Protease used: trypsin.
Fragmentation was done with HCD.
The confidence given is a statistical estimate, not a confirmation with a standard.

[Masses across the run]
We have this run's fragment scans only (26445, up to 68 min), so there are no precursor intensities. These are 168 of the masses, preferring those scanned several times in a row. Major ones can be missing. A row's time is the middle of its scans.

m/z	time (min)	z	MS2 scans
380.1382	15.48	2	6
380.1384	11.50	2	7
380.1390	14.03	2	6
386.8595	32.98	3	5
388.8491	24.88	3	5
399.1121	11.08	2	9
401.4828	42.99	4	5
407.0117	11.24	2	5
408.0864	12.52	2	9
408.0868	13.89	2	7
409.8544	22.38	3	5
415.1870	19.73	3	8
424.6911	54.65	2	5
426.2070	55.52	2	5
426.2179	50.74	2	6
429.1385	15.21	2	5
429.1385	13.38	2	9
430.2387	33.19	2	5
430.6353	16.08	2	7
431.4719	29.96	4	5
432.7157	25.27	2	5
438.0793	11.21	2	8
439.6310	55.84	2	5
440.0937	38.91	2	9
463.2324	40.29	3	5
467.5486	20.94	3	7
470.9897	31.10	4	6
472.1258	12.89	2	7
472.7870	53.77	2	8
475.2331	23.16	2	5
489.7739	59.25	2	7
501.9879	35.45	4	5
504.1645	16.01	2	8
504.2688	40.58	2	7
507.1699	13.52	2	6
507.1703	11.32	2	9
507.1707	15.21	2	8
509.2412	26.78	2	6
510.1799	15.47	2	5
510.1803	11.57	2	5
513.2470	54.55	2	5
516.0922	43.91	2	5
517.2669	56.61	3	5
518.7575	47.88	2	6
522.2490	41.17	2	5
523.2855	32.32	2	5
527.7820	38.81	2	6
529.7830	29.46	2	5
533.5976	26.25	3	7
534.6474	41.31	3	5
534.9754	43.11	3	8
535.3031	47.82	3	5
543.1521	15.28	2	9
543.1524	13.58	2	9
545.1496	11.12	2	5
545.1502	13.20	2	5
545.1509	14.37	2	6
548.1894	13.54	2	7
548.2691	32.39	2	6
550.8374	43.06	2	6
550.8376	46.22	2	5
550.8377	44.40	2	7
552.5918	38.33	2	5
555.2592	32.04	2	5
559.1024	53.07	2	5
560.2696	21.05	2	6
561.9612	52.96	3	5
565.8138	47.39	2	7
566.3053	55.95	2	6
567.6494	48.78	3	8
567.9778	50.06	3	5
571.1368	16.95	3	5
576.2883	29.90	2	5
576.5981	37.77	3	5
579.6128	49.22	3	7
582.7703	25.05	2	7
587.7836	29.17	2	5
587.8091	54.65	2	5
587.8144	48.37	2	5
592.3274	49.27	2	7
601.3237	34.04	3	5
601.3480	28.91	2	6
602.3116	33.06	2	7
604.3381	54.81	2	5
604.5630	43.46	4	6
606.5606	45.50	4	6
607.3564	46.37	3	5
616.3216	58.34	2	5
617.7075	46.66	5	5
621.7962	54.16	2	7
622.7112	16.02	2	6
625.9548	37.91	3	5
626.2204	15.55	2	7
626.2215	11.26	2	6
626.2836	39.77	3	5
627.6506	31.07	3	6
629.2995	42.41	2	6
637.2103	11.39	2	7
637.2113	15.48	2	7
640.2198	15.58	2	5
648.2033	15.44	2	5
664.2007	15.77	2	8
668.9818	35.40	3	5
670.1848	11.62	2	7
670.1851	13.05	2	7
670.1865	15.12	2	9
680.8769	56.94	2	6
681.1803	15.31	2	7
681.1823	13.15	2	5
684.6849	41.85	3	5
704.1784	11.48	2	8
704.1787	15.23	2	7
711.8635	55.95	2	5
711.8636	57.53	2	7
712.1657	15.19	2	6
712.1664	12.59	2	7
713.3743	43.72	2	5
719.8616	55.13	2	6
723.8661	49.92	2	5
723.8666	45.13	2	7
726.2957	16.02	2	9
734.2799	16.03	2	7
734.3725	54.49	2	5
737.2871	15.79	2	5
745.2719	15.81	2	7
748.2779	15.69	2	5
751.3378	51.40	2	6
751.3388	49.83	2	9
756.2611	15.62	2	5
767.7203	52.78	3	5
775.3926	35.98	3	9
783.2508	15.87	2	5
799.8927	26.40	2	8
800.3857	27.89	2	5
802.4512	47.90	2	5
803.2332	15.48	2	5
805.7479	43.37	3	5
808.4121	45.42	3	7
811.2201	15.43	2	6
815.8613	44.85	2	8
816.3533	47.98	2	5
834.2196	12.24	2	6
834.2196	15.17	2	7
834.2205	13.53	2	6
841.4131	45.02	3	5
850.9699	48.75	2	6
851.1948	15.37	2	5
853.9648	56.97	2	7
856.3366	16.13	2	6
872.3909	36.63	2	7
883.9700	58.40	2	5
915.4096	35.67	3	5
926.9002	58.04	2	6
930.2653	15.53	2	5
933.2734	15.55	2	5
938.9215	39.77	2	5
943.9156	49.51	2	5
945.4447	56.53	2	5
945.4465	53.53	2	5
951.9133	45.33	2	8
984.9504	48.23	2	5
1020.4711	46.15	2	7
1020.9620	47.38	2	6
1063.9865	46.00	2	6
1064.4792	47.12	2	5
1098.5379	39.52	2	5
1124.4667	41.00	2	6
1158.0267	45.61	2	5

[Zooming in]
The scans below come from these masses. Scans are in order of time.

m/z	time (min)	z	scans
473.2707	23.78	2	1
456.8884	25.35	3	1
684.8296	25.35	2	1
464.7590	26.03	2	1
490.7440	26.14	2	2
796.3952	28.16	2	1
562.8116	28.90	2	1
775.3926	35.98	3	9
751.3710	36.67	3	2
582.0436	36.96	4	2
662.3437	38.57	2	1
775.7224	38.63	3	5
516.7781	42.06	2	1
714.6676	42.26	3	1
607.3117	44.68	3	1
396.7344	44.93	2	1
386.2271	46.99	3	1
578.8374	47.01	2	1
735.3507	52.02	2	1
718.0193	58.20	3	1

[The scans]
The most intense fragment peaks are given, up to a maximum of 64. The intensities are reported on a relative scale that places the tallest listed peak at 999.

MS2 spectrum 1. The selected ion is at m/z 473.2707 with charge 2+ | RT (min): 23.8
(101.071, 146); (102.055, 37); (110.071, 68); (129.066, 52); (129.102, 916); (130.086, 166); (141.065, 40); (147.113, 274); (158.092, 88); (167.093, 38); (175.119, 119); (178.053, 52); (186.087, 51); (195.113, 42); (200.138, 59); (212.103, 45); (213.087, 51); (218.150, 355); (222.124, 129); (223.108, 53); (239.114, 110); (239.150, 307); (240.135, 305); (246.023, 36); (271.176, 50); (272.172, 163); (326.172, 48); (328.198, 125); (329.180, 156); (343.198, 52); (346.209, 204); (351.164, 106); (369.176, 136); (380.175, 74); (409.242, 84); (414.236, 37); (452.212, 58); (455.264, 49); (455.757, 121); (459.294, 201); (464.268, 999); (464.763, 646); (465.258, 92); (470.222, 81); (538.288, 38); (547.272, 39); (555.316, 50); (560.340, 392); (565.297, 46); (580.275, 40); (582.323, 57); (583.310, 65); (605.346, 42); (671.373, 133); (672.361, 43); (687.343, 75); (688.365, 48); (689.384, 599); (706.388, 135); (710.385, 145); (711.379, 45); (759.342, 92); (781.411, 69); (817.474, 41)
Sequences that fit:
* QKETIQAK [99%]
Assignments: [(101.071, "a1"), (102.055, "immonium E"), (129.102, "y1-H2O"), (130.086, "y1-NH3"), (147.113, "y1"), (200.138, "y2-H2O"), (218.150, "y2"), (239.150, "b2-H2O"), (240.135, "b2-NH3"), (328.198, "y3-H2O"), (329.180, "y3-NH3"), (343.198, "int TIQ"), (346.209, "y3"), (369.176, "b3-NH3"), (409.242, "y7 2+"), (414.236, "int TIQA"), (459.294, "y4"), (464.268, "p-H2O 2+"), (464.763, "p-NH3 2+"), (470.222, "b4-NH3"), (560.340, "y5"), (582.323, "b5-H2O"), (583.310, "b5-NH3"), (671.373, "y6-H2O"), (672.361, "y6-NH3"), (689.384, "y6"), (710.385, "b6-H2O"), (817.474, "y7")]

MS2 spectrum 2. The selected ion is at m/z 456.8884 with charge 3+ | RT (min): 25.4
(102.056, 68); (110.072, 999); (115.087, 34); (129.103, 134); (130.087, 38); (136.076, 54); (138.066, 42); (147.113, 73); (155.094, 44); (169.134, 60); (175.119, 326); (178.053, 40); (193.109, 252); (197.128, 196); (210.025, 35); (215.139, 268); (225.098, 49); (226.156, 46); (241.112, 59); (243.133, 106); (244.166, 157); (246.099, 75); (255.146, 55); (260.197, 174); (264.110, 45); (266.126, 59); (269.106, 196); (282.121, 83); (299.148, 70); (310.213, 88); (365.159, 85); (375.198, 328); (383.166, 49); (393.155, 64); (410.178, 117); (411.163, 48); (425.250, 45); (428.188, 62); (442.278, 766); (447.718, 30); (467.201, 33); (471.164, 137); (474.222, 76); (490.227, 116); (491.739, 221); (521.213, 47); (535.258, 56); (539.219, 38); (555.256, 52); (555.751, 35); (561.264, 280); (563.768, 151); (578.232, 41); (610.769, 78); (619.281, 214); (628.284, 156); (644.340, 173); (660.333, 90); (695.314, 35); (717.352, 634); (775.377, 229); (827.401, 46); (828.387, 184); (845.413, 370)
Sequences that fit:
* IEGSHQGVADAER [99%]
Assignments: [(102.056, "immonium E"), (110.072, "immonium H"), (175.119, "y1"), (215.139, "a2"), (225.098, "int SH"), (243.133, "b2"), (264.110, "int GSH-H2O"), (266.126, "int HQ"), (282.121, "int GSH"), (375.198, "y3"), (410.178, "int GSHQ"), (411.163, "int EGSH"), (490.227, "y4"), (491.739, "y9 2+"), (535.258, "y10 2+"), (555.256, "y11-NH3 2+"), (561.264, "y5"), (563.768, "y11 2+"), (619.281, "y12-H2O 2+"), (628.284, "y12 2+"), (660.333, "y6"), (717.352, "y7"), (827.401, "y8-H2O"), (828.387, "y8-NH3"), (845.413, "y8")]

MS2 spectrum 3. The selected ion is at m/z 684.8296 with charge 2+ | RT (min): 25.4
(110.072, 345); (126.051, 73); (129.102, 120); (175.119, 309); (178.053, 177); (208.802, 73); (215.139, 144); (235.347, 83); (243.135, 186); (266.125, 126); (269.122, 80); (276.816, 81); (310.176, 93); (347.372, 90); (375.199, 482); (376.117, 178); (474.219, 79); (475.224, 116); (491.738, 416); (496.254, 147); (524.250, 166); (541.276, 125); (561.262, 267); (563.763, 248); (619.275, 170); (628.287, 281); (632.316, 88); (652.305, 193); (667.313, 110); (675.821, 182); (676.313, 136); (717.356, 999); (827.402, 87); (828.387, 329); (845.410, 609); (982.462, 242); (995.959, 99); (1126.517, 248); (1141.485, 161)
The same neutral mass as scan 2, in a different charge state and at about the same time. Shared peaks include that scan's y1, y3, y5, y7, y8, y9 2+, y11 2+ and y12 2+.
Sequences that fit:
* IEGSHQGVADAER [99%]
Assignments: [(110.072, "immonium H"), (175.119, "y1"), (215.139, "a2"), (243.135, "b2"), (266.125, "int HQ"), (375.199, "y3"), (491.738, "y9 2+"), (496.254, "a5"), (524.250, "b5"), (561.262, "y5"), (563.763, "y11 2+"), (619.275, "y12-H2O 2+"), (628.287, "y12 2+"), (652.305, "b6"), (675.821, "p-H2O 2+"), (676.313, "p-NH3 2+"), (717.356, "y7"), (827.402, "y8-H2O"), (828.387, "y8-NH3"), (845.410, "y8"), (982.462, "y9"), (1126.517, "y11")]

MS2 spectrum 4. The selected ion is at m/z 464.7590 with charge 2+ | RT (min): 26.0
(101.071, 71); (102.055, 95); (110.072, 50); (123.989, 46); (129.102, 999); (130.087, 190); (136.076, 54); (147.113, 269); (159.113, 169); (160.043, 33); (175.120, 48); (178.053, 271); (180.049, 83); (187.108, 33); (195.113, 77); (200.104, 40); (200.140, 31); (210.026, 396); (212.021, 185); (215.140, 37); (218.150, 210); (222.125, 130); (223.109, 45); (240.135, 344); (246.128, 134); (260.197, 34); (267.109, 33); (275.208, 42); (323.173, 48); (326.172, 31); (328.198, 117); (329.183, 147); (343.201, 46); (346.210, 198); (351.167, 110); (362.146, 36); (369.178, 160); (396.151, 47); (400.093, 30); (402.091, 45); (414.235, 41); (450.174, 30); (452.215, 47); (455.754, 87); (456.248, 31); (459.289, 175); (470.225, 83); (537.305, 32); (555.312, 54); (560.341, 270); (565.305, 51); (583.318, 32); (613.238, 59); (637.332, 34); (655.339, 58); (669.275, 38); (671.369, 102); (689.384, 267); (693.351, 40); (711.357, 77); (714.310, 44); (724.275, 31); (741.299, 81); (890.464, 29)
Against scan 1, the neutral mass is about 17.02 Da lighter. Shared peaks include that scan's y1, y2, y3, y4, y5 and y6.
Sequences that fit:
* [Gln->pyro-Glu]-QKETIQAK [99%]
Assignments: [(101.071, "immonium Q"), (102.055, "immonium E"), (129.102, "y1-H2O"), (130.087, "y1-NH3"), (147.113, "y1"), (200.104, "int QA"), (200.140, "y2-H2O"), (215.140, "int TI"), (218.150, "y2"), (222.125, "b2-H2O"), (223.109, "b2-NH3"), (240.135, "b2"), (328.198, "y3-H2O"), (329.183, "y3-NH3"), (343.201, "int TIQ"), (346.210, "y3"), (351.167, "b3-H2O"), (369.178, "b3"), (414.235, "int TIQA"), (452.215, "b4-H2O"), (455.754, "p-H2O 2+"), (456.248, "p-NH3 2+"), (459.289, "y4"), (470.225, "b4"), (560.341, "y5"), (565.305, "b5-H2O"), (671.369, "y6-H2O"), (689.384, "y6"), (693.351, "b6-H2O")]

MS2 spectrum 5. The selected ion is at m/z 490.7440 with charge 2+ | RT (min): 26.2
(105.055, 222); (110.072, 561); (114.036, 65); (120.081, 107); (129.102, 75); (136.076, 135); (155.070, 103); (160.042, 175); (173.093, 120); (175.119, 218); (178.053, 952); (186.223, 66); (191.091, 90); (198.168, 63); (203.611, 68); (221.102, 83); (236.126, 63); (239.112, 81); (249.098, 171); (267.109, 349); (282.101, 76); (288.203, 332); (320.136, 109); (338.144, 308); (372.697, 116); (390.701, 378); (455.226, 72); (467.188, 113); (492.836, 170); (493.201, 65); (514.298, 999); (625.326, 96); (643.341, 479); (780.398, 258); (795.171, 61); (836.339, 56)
Sequences that fit:
* AEHEPELR [99%]
Assignments: [(110.072, "immonium H"), (173.093, "a2"), (175.119, "y1"), (239.112, "int EH-CO"), (249.098, "int EH-H2O"), (267.109, "int EH"), (288.203, "y2"), (320.136, "b3-H2O"), (338.144, "b3"), (390.701, "y6 2+"), (455.226, "y7 2+"), (467.188, "b4"), (493.201, "int EHEP"), (514.298, "y4"), (625.326, "y5-H2O"), (643.341, "y5"), (780.398, "y6")]

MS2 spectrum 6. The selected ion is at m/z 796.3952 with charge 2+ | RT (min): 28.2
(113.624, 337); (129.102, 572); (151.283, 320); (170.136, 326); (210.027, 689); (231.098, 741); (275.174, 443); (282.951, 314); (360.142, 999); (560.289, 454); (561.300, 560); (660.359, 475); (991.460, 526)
Sequences that fit:
* TEELKESDVGTQAGK [99%]
Assignments: [(129.102, "y1-H2O"), (231.098, "b2"), (275.174, "y3"), (360.142, "b3"), (560.289, "y11 2+"), (561.300, "y6"), (660.359, "y7"), (991.460, "y10")]

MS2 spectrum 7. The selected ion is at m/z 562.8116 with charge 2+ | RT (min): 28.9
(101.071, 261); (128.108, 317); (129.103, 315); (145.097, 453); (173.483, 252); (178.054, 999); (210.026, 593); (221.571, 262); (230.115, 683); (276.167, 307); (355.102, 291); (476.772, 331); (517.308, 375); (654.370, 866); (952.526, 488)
Sequences that fit:
* TAGQLHLQTR [99%]
Assignments: [(101.071, "immonium Q"), (145.097, "a2"), (230.115, "b3"), (276.167, "y2"), (476.772, "y8 2+"), (517.308, "y4"), (654.370, "y5"), (952.526, "y8")]

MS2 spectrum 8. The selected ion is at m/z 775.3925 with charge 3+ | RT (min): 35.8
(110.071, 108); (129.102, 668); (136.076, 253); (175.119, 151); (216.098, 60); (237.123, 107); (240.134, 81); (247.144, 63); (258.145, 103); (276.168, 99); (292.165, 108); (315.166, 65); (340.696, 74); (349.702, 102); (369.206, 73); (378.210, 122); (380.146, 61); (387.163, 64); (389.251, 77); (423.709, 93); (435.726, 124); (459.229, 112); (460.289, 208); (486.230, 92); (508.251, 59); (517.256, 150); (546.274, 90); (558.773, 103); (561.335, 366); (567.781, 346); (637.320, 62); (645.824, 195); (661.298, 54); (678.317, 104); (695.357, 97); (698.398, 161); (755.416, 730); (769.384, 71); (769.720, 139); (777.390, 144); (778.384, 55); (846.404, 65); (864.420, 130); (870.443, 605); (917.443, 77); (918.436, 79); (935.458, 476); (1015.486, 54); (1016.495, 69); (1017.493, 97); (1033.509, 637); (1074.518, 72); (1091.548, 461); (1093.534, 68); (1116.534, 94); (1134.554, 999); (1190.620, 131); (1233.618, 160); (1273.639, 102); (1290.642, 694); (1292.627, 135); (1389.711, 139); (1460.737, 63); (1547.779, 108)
Sequences that fit:
* KYSQGNVSAVGVTYDGHTALTR [99%]
Assignments: [(110.071, "immonium H"), (136.076, "immonium Y"), (175.119, "y1"), (216.098, "int SQ"), (240.134, "int VSA-H2O"), (258.145, "int VSA"), (276.168, "y2"), (292.165, "b2"), (315.166, "int SAVG"), (340.696, "y6-H2O 2+"), (349.702, "y6 2+"), (369.206, "y7-H2O 2+"), (378.210, "y7 2+"), (380.146, "int TYD"), (387.163, "int SQGN"), (389.251, "y3"), (423.709, "b8-H2O 2+"), (435.726, "y8 2+"), (459.229, "b9-H2O 2+"), (460.289, "y4"), (508.251, "y9-H2O 2+"), (517.256, "y9 2+"), (546.274, "b11 2+"), (558.773, "y10-H2O 2+"), (561.335, "y5"), (567.781, "y10 2+"), (645.824, "y12 2+"), (661.298, "b6-NH3"), (678.317, "b6"), (695.357, "y13 2+"), (698.398, "y6"), (755.416, "y7"), (769.384, "p-H2O 3+"), (769.720, "p-NH3 3+"), (777.390, "b7"), (846.404, "b8-H2O"), (864.420, "b8"), (870.443, "y8"), (917.443, "b9-H2O"), (918.436, "b9-NH3"), (935.458, "b9"), (1015.486, "y9-H2O"), (1016.495, "y9-H2O isotope"), (1017.493, "b10-NH3"), (1033.509, "y9"), (1074.518, "b11-NH3"), (1091.548, "b11"), (1116.534, "y10-H2O"), (1134.554, "y10"), (1190.620, "b12"), (1233.618, "y11"), (1290.642, "y12"), (1389.711, "y13"), (1460.737, "y14"), (1547.779, "y15")]

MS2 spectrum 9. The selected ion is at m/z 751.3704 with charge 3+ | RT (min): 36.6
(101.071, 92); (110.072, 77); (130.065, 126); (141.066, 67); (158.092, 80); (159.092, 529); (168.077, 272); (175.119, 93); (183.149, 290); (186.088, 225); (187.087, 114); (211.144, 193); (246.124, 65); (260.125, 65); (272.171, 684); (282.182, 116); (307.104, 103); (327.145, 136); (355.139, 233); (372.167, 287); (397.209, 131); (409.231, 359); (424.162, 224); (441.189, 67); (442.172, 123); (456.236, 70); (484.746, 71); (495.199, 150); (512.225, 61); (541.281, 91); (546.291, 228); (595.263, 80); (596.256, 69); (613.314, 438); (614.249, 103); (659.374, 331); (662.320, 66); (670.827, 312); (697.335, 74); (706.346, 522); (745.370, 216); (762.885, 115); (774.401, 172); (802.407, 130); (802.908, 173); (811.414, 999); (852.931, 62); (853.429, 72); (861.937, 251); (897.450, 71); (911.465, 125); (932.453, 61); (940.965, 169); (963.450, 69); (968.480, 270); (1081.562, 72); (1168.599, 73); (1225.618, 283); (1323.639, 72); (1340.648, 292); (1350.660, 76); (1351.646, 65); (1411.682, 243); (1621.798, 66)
Sequences that fit: unassigned

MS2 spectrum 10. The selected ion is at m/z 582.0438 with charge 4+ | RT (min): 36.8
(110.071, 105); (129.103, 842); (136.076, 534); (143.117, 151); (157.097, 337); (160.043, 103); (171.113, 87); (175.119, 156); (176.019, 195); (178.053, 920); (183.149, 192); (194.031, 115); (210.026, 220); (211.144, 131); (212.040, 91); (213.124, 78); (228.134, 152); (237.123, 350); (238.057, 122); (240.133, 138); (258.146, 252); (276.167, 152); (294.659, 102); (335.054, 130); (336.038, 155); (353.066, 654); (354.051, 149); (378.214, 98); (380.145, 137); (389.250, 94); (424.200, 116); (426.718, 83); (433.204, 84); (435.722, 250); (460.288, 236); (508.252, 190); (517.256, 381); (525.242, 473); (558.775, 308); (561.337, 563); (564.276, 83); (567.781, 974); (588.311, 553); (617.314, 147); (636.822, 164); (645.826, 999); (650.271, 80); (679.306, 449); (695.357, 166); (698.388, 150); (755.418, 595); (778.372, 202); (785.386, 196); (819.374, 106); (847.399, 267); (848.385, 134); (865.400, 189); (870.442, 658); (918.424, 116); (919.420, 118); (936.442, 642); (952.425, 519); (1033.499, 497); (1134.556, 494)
Compared with scan 8, this peptide measures about 0.99 Da heavier. The peaks in common include that scan's y8, y8 2+, y9, y9 2+, y10, y10 2+, y12 2+ and y13 2+. Shifted by that mass: scan 8's b6 to 679.306, b7 to 778.372, b8 to 865.400, b9 to 936.442.
Sequences that fit:
* KYSQGN[Deamidated]VSAVGVTYDGHTALTR [95%]
Assignments: [(110.071, "immonium H"), (129.103, "int VG-CO"), (136.076, "immonium Y"), (143.117, "int AV-CO"), (157.097, "int VG"), (171.113, "int AV"), (175.119, "y1"), (228.134, "int AVG"), (240.133, "int VSA-H2O"), (258.146, "int VSA"), (276.167, "y2"), (378.214, "y7 2+"), (380.145, "int TYD"), (389.250, "y3"), (424.200, "b8-H2O 2+"), (426.718, "y8-H2O 2+"), (433.204, "b8 2+"), (435.722, "y8 2+"), (460.288, "y4"), (508.252, "y9-H2O 2+"), (517.256, "y9 2+"), (558.775, "y10-H2O 2+"), (561.337, "y5"), (564.276, "b5"), (567.781, "y10 2+"), (617.314, "y11 2+"), (636.822, "y12-H2O 2+"), (645.826, "y12 2+"), (679.306, "b6"), (695.357, "y13 2+"), (698.388, "y6"), (755.418, "y7"), (778.372, "b7"), (847.399, "b8-H2O"), (848.385, "b8-NH3"), (865.400, "b8"), (870.442, "y8"), (918.424, "b9-H2O"), (919.420, "b9-NH3"), (936.442, "b9"), (1033.499, "y9"), (1134.556, "y10")]

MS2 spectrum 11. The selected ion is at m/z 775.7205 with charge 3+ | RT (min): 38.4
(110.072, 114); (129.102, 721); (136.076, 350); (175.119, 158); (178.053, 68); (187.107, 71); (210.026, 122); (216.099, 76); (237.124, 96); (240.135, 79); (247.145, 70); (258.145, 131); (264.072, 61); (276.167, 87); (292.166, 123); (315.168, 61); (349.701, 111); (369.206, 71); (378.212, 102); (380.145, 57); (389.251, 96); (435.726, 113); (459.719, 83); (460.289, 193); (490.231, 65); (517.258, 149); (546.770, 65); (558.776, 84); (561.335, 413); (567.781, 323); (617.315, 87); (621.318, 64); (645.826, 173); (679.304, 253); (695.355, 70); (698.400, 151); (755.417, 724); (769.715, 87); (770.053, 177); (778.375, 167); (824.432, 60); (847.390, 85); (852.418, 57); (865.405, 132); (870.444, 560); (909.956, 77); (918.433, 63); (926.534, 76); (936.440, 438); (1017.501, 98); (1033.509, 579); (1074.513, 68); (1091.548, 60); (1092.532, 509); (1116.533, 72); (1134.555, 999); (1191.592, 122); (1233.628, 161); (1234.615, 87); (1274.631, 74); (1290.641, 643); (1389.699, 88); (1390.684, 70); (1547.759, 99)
Same neutral mass as scan 10, in a different charge state, but 2 min later. The peaks in common include scan 10's y8 2+, y9, y9 2+, y10, y10 2+, y11 2+, y12 2+ and y13 2+.
Sequences that fit:
* KYSQGN[Deamidated]VSAVGVTYDGHTALTR [95%]
Assignments: [(110.072, "immonium H"), (136.076, "immonium Y"), (175.119, "y1"), (187.107, "int VS"), (216.099, "int SQ"), (240.135, "int VSA-H2O"), (258.145, "int VSA"), (276.167, "y2"), (292.166, "b2"), (315.168, "int SAVG"), (349.701, "y6 2+"), (369.206, "y7-H2O 2+"), (378.212, "y7 2+"), (380.145, "int TYD"), (389.251, "y3"), (435.726, "y8 2+"), (459.719, "b9-H2O 2+"), (460.289, "y4"), (490.231, "b4-NH3"), (517.258, "y9 2+"), (546.770, "b11 2+"), (558.776, "y10-H2O 2+"), (561.335, "y5"), (567.781, "y10 2+"), (617.315, "y11 2+"), (645.826, "y12 2+"), (679.304, "b6"), (695.355, "y13 2+"), (698.400, "y6"), (755.417, "y7"), (769.715, "p-H2O 3+"), (770.053, "p-NH3 3+"), (778.375, "b7"), (847.390, "b8-H2O"), (865.405, "b8"), (870.444, "y8"), (909.956, "y18 2+"), (918.433, "b9-H2O"), (936.440, "b9"), (1017.501, "y20 2+"), (1033.509, "y9"), (1074.513, "b11-H2O"), (1092.532, "b11"), (1134.555, "y10"), (1191.592, "b12"), (1233.628, "y11"), (1274.631, "b13-H2O"), (1290.641, "y12")]

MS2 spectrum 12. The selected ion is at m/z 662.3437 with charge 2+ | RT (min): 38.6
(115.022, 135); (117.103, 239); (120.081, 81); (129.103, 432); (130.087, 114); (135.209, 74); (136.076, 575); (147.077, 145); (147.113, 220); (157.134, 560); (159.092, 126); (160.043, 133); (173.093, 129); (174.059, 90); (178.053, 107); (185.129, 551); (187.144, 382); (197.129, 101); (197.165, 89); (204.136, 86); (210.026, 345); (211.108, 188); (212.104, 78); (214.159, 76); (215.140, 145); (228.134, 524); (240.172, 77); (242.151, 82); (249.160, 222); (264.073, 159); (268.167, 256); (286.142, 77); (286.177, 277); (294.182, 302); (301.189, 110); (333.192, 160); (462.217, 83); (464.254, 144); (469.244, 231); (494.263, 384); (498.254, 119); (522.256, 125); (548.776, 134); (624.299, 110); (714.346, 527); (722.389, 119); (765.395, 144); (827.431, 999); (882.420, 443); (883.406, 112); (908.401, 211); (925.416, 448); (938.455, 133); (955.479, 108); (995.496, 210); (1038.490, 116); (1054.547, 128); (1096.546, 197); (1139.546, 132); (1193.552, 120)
Sequences that fit:
* IATLC[Carbamidomethyl]NR[Deamidated]AEFK [90%]
Assignments: [(120.081, "immonium F"), (129.103, "y1-H2O"), (130.087, "y1-NH3"), (147.113, "y1"), (157.134, "a2"), (185.129, "b2"), (268.167, "b3-H2O"), (286.177, "b3"), (294.182, "y2"), (494.263, "y4"), (765.395, "y6"), (908.401, "y7-NH3"), (925.416, "y7"), (1038.490, "y8"), (1139.546, "y9"), (1193.552, "y10-NH3")]

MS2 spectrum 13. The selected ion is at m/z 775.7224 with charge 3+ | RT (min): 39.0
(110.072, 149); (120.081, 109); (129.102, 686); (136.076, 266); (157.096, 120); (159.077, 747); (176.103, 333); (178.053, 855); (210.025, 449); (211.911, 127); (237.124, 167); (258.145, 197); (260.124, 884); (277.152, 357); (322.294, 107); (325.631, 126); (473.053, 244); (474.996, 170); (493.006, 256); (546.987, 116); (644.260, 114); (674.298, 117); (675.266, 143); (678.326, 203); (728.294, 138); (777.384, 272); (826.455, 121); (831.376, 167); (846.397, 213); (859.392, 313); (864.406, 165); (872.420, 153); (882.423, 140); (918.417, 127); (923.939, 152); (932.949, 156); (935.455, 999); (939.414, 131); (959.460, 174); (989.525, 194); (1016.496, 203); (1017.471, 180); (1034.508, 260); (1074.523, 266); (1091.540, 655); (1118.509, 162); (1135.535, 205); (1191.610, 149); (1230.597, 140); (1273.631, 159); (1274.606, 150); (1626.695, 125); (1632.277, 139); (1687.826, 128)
Against scan 8, the neutral mass is about 0.99 Da heavier. The peaks in common include scan 8's b6, b7, b8, b9 and b11. Moved by the same mass: that scan's y1 to 176.103, y2 to 277.152, y10 to 1135.535.
Sequences that fit:
* KYSQGNVSAVGVTYDGHTALTR[Deamidated] [90%]
Assignments: [(110.072, "immonium H"), (129.102, "int VG-CO"), (136.076, "immonium Y"), (157.096, "int VG"), (159.077, "y1-NH3"), (176.103, "y1"), (258.145, "int VSA"), (260.124, "y2-NH3"), (277.152, "y2"), (678.326, "b6"), (777.384, "b7"), (846.397, "b8-H2O"), (864.406, "b8"), (872.420, "y17-H2O 2+"), (882.423, "b17 2+"), (918.417, "b9-NH3"), (923.939, "b18-H2O 2+"), (932.949, "b18 2+"), (935.455, "b9"), (959.460, "b19-H2O 2+"), (1016.496, "b10-H2O"), (1017.471, "y9-NH3"), (1034.508, "b10"), (1074.523, "b11-NH3"), (1091.540, "b11"), (1118.509, "y10-NH3"), (1135.535, "y10"), (1273.631, "b13-H2O"), (1274.606, "y12-NH3")]

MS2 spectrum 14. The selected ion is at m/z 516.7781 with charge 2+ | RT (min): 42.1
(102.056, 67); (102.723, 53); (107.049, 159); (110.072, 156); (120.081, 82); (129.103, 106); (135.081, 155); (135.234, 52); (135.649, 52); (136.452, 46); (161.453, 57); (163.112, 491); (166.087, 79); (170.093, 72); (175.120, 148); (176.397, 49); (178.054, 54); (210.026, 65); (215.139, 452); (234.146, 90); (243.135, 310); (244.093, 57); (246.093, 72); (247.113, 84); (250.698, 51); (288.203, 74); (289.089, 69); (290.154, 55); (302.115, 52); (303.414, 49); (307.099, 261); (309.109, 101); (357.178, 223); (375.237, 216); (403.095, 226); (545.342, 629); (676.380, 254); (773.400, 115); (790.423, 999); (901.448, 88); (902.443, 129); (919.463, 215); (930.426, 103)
Sequences that fit:
* LENMGISIR [99%]
Assignments: [(102.056, "immonium E"), (175.120, "y1"), (215.139, "a2"), (243.135, "b2"), (244.093, "int EN"), (246.093, "int NM"), (288.203, "y2"), (357.178, "b3"), (375.237, "y3"), (545.342, "y5"), (676.380, "y6"), (773.400, "y7-NH3"), (790.423, "y7"), (901.448, "y8-H2O"), (902.443, "y8-NH3"), (919.463, "y8")]

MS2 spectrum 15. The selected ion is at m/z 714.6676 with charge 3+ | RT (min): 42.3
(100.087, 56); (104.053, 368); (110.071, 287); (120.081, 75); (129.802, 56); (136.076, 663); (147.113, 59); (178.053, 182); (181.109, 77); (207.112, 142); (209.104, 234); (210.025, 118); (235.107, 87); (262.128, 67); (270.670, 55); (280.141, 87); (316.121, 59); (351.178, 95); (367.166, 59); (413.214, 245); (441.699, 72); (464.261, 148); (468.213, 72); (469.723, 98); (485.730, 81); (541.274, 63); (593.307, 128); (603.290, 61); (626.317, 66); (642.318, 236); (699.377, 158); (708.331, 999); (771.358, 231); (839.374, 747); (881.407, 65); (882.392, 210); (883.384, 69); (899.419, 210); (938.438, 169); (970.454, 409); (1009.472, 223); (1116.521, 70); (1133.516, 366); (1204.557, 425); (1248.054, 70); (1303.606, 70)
Sequences that fit:
* HAAAIEDMVAYAQETQHEK [99%]
Assignments: [(104.053, "immonium M"), (110.071, "immonium H"), (136.076, "immonium Y"), (147.113, "y1"), (181.109, "a2"), (207.112, "y3 2+"), (209.104, "b2"), (235.107, "int AY"), (262.128, "b3-H2O"), (280.141, "b3"), (351.178, "b4"), (413.214, "y3"), (441.699, "y7-NH3 2+"), (464.261, "b5"), (469.723, "b9 2+"), (485.730, "y8 2+"), (541.274, "y4"), (593.307, "b6"), (642.318, "y5"), (708.331, "b7"), (771.358, "y6"), (839.374, "b8"), (881.407, "y7-H2O"), (882.392, "y7-NH3"), (899.419, "y7"), (938.438, "b9"), (970.454, "y8"), (1009.472, "b10"), (1133.516, "y9"), (1204.557, "y10"), (1303.606, "y11")]

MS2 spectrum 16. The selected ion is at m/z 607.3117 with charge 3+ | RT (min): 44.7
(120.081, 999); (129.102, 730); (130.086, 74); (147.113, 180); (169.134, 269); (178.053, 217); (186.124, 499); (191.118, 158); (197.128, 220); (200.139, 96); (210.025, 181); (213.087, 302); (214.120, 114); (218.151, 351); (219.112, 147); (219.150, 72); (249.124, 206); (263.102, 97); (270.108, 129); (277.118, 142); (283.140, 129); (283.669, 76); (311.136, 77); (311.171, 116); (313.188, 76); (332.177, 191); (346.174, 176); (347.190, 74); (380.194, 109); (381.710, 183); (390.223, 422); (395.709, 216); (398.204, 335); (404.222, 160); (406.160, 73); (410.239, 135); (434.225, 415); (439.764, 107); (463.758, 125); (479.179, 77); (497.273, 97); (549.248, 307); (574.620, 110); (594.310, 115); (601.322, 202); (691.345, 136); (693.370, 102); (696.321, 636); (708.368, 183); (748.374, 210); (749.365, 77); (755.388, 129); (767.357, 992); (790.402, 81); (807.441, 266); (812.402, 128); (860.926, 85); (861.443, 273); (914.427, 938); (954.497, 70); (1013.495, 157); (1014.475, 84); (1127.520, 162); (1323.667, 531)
Sequences that fit:
* VPDGKPVNVFAFDSEAK [99%]
Assignments: [(120.081, "immonium F"), (129.102, "y1-H2O"), (130.086, "y1-NH3"), (147.113, "y1"), (169.134, "a2"), (186.124, "int GK"), (191.118, "int FA-CO"), (197.128, "b2"), (200.139, "y2-H2O"), (213.087, "int PD"), (214.120, "int VN"), (218.151, "y2"), (219.112, "int FA"), (263.102, "int FD"), (270.108, "int PDG"), (311.171, "int PVN"), (313.188, "int VNV"), (347.190, "y3"), (395.709, "b8-NH3 2+"), (398.204, "int PDGK"), (404.222, "b8 2+"), (410.239, "int PVNV"), (434.225, "y4"), (479.179, "int FDSE"), (497.273, "b5"), (549.248, "y5"), (696.321, "y6"), (767.357, "y7"), (790.402, "b8-NH3"), (807.441, "b8"), (812.402, "y15 2+"), (860.926, "y16 2+"), (914.427, "y8"), (1013.495, "y9"), (1127.520, "y10"), (1323.667, "y12")]

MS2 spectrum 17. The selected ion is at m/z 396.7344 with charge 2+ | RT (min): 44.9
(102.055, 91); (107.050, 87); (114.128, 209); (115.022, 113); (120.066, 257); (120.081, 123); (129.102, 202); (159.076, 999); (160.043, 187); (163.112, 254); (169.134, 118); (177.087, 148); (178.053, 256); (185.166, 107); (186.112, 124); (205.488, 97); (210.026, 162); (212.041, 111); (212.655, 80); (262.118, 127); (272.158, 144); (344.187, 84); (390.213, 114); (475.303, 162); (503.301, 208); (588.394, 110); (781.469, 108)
Sequences that fit:
* KFNILGT [95%]
Assignments: [(102.055, "y1-H2O"), (120.066, "y1"), (120.081, "immonium F"), (159.076, "y2-H2O"), (177.087, "y2"), (262.118, "int FN"), (272.158, "y3-H2O"), (390.213, "b3"), (475.303, "a4"), (503.301, "b4")]

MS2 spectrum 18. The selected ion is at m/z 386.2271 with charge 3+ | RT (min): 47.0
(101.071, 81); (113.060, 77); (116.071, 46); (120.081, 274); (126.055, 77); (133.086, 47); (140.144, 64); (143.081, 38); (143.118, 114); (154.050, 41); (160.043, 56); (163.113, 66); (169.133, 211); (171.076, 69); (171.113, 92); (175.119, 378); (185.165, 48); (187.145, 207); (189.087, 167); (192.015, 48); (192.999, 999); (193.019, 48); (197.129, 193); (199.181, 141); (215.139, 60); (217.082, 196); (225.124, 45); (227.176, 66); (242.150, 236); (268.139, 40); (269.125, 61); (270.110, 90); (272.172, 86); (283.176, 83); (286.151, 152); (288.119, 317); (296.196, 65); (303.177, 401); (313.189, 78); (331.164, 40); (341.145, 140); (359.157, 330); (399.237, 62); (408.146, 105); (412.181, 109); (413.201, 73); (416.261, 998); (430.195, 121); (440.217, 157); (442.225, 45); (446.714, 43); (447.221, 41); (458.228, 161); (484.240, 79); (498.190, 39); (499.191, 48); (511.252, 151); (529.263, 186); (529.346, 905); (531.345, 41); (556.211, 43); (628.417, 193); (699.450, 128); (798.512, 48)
Sequences that fit:
* SEAAVAVLLQR [99%]
Assignments: [(101.071, "immonium Q"), (143.081, "int AA"), (143.118, "int AV-CO"), (171.113, "int AV"), (175.119, "y1"), (189.087, "a2"), (199.181, "int LL-CO"), (217.082, "b2"), (227.176, "int LL"), (242.150, "int LQ"), (270.110, "b3-H2O"), (286.151, "y2-NH3"), (288.119, "b3"), (303.177, "y2"), (313.189, "int AAVA"), (331.164, "a4"), (341.145, "b4-H2O"), (359.157, "b4"), (399.237, "y3-NH3"), (416.261, "y3"), (440.217, "b5-H2O"), (458.228, "b5"), (511.252, "b6-H2O"), (529.263, "b6"), (529.346, "y4"), (628.417, "y5"), (699.450, "y6"), (798.512, "y7")]

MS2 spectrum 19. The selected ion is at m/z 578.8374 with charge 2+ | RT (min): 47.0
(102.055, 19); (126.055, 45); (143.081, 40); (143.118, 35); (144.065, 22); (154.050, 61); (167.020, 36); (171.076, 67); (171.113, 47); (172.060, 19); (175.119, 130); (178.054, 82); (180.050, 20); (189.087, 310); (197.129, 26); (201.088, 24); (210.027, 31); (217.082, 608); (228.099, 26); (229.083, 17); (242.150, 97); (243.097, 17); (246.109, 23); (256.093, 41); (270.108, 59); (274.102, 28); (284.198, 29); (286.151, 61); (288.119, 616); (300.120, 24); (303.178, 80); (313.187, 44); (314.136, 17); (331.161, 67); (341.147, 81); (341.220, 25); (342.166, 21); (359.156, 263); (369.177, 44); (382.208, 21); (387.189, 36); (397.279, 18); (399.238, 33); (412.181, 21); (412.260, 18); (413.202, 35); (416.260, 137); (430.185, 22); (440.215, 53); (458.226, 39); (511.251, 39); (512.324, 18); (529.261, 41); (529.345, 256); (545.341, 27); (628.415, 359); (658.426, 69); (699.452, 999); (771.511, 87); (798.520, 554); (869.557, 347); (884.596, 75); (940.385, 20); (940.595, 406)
Same neutral mass as scan 18, at another charge and at about the same time. Shared peaks include scan 18's b6, y1, y2, y3, y4, y5, y6 and y7.
Sequences that fit:
* SEAAVAVLLQR [99%]
Assignments: [(102.055, "immonium E"), (143.081, "int AA"), (143.118, "int AV-CO"), (171.113, "int AV"), (175.119, "y1"), (189.087, "a2"), (201.088, "int EA"), (217.082, "b2"), (242.150, "int LQ"), (270.108, "b3-H2O"), (284.198, "int AVL"), (286.151, "y2-NH3"), (288.119, "b3"), (303.178, "y2"), (313.187, "int AAVA"), (331.161, "a4"), (341.147, "b4-H2O"), (341.220, "int AVAV"), (359.156, "b4"), (397.279, "int AVLL"), (399.238, "y3-NH3"), (416.260, "y3"), (440.215, "b5-H2O"), (458.226, "b5"), (511.251, "b6-H2O"), (512.324, "y4-NH3"), (529.261, "b6"), (529.345, "y4"), (628.415, "y5"), (699.452, "y6"), (798.520, "y7"), (869.557, "y8"), (940.595, "y9")]

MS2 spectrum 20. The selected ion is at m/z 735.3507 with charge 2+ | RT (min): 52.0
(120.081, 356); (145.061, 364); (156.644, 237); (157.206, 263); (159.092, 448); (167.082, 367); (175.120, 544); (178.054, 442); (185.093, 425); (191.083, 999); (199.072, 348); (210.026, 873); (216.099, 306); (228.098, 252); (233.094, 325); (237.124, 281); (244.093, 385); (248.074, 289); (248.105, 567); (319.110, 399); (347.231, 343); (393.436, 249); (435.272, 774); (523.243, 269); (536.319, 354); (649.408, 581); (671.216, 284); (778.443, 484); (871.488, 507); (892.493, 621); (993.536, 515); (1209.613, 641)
Sequences that fit:
* EMDTTNELTFLR [99%]
Assignments: [(120.081, "immonium F"), (175.120, "y1"), (233.094, "a2"), (435.272, "y3"), (536.319, "y4"), (649.408, "y5"), (778.443, "y6"), (892.493, "y7"), (993.536, "y8"), (1209.613, "y10")]

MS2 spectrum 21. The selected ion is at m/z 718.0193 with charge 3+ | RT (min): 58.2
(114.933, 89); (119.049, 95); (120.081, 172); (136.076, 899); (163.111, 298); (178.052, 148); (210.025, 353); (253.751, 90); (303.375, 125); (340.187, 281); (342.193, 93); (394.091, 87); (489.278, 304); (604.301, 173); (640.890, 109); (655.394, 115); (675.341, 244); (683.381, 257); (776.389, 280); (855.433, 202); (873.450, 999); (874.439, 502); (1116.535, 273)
Sequences that fit:
* LPELMVFGNDYPTADGTGVR [90%]
Assignments: [(120.081, "immonium F"), (136.076, "immonium Y"), (340.187, "b3"), (489.278, "y5"), (604.301, "y6"), (675.341, "y7"), (683.381, "b6"), (776.389, "y8"), (855.433, "y9-H2O"), (873.450, "y9"), (1116.535, "b10")]

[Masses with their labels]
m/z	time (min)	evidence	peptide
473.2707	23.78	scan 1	QKETIQAK
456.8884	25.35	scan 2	IEGSHQGVADAER
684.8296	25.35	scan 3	IEGSHQGVADAER
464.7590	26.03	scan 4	[Gln->pyro-Glu]-QKETIQAK
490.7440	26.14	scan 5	AEHEPELR
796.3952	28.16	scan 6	TEELKESDVGTQAGK
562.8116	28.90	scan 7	TAGQLHLQTR
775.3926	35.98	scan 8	KYSQGNVSAVGVTYDGHTALTR
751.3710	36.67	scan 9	no label
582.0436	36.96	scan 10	KYSQGN[Deamidated]VSAVGVTYDGHTALTR
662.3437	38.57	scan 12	IATLC[Carbamidomethyl]NR[Deamidated]AEFK
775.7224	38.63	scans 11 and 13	KYSQGN[Deamidated]VSAVGVTYDGHTALTR
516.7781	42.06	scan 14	LENMGISIR
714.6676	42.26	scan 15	HAAAIEDMVAYAQETQHEK
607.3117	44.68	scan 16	VPDGKPVNVFAFDSEAK
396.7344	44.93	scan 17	KFNILGT
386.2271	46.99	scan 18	SEAAVAVLLQR
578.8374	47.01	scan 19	SEAAVAVLLQR
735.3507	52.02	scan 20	EMDTTNELTFLR
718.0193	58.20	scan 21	LPELMVFGNDYPTADGTGVR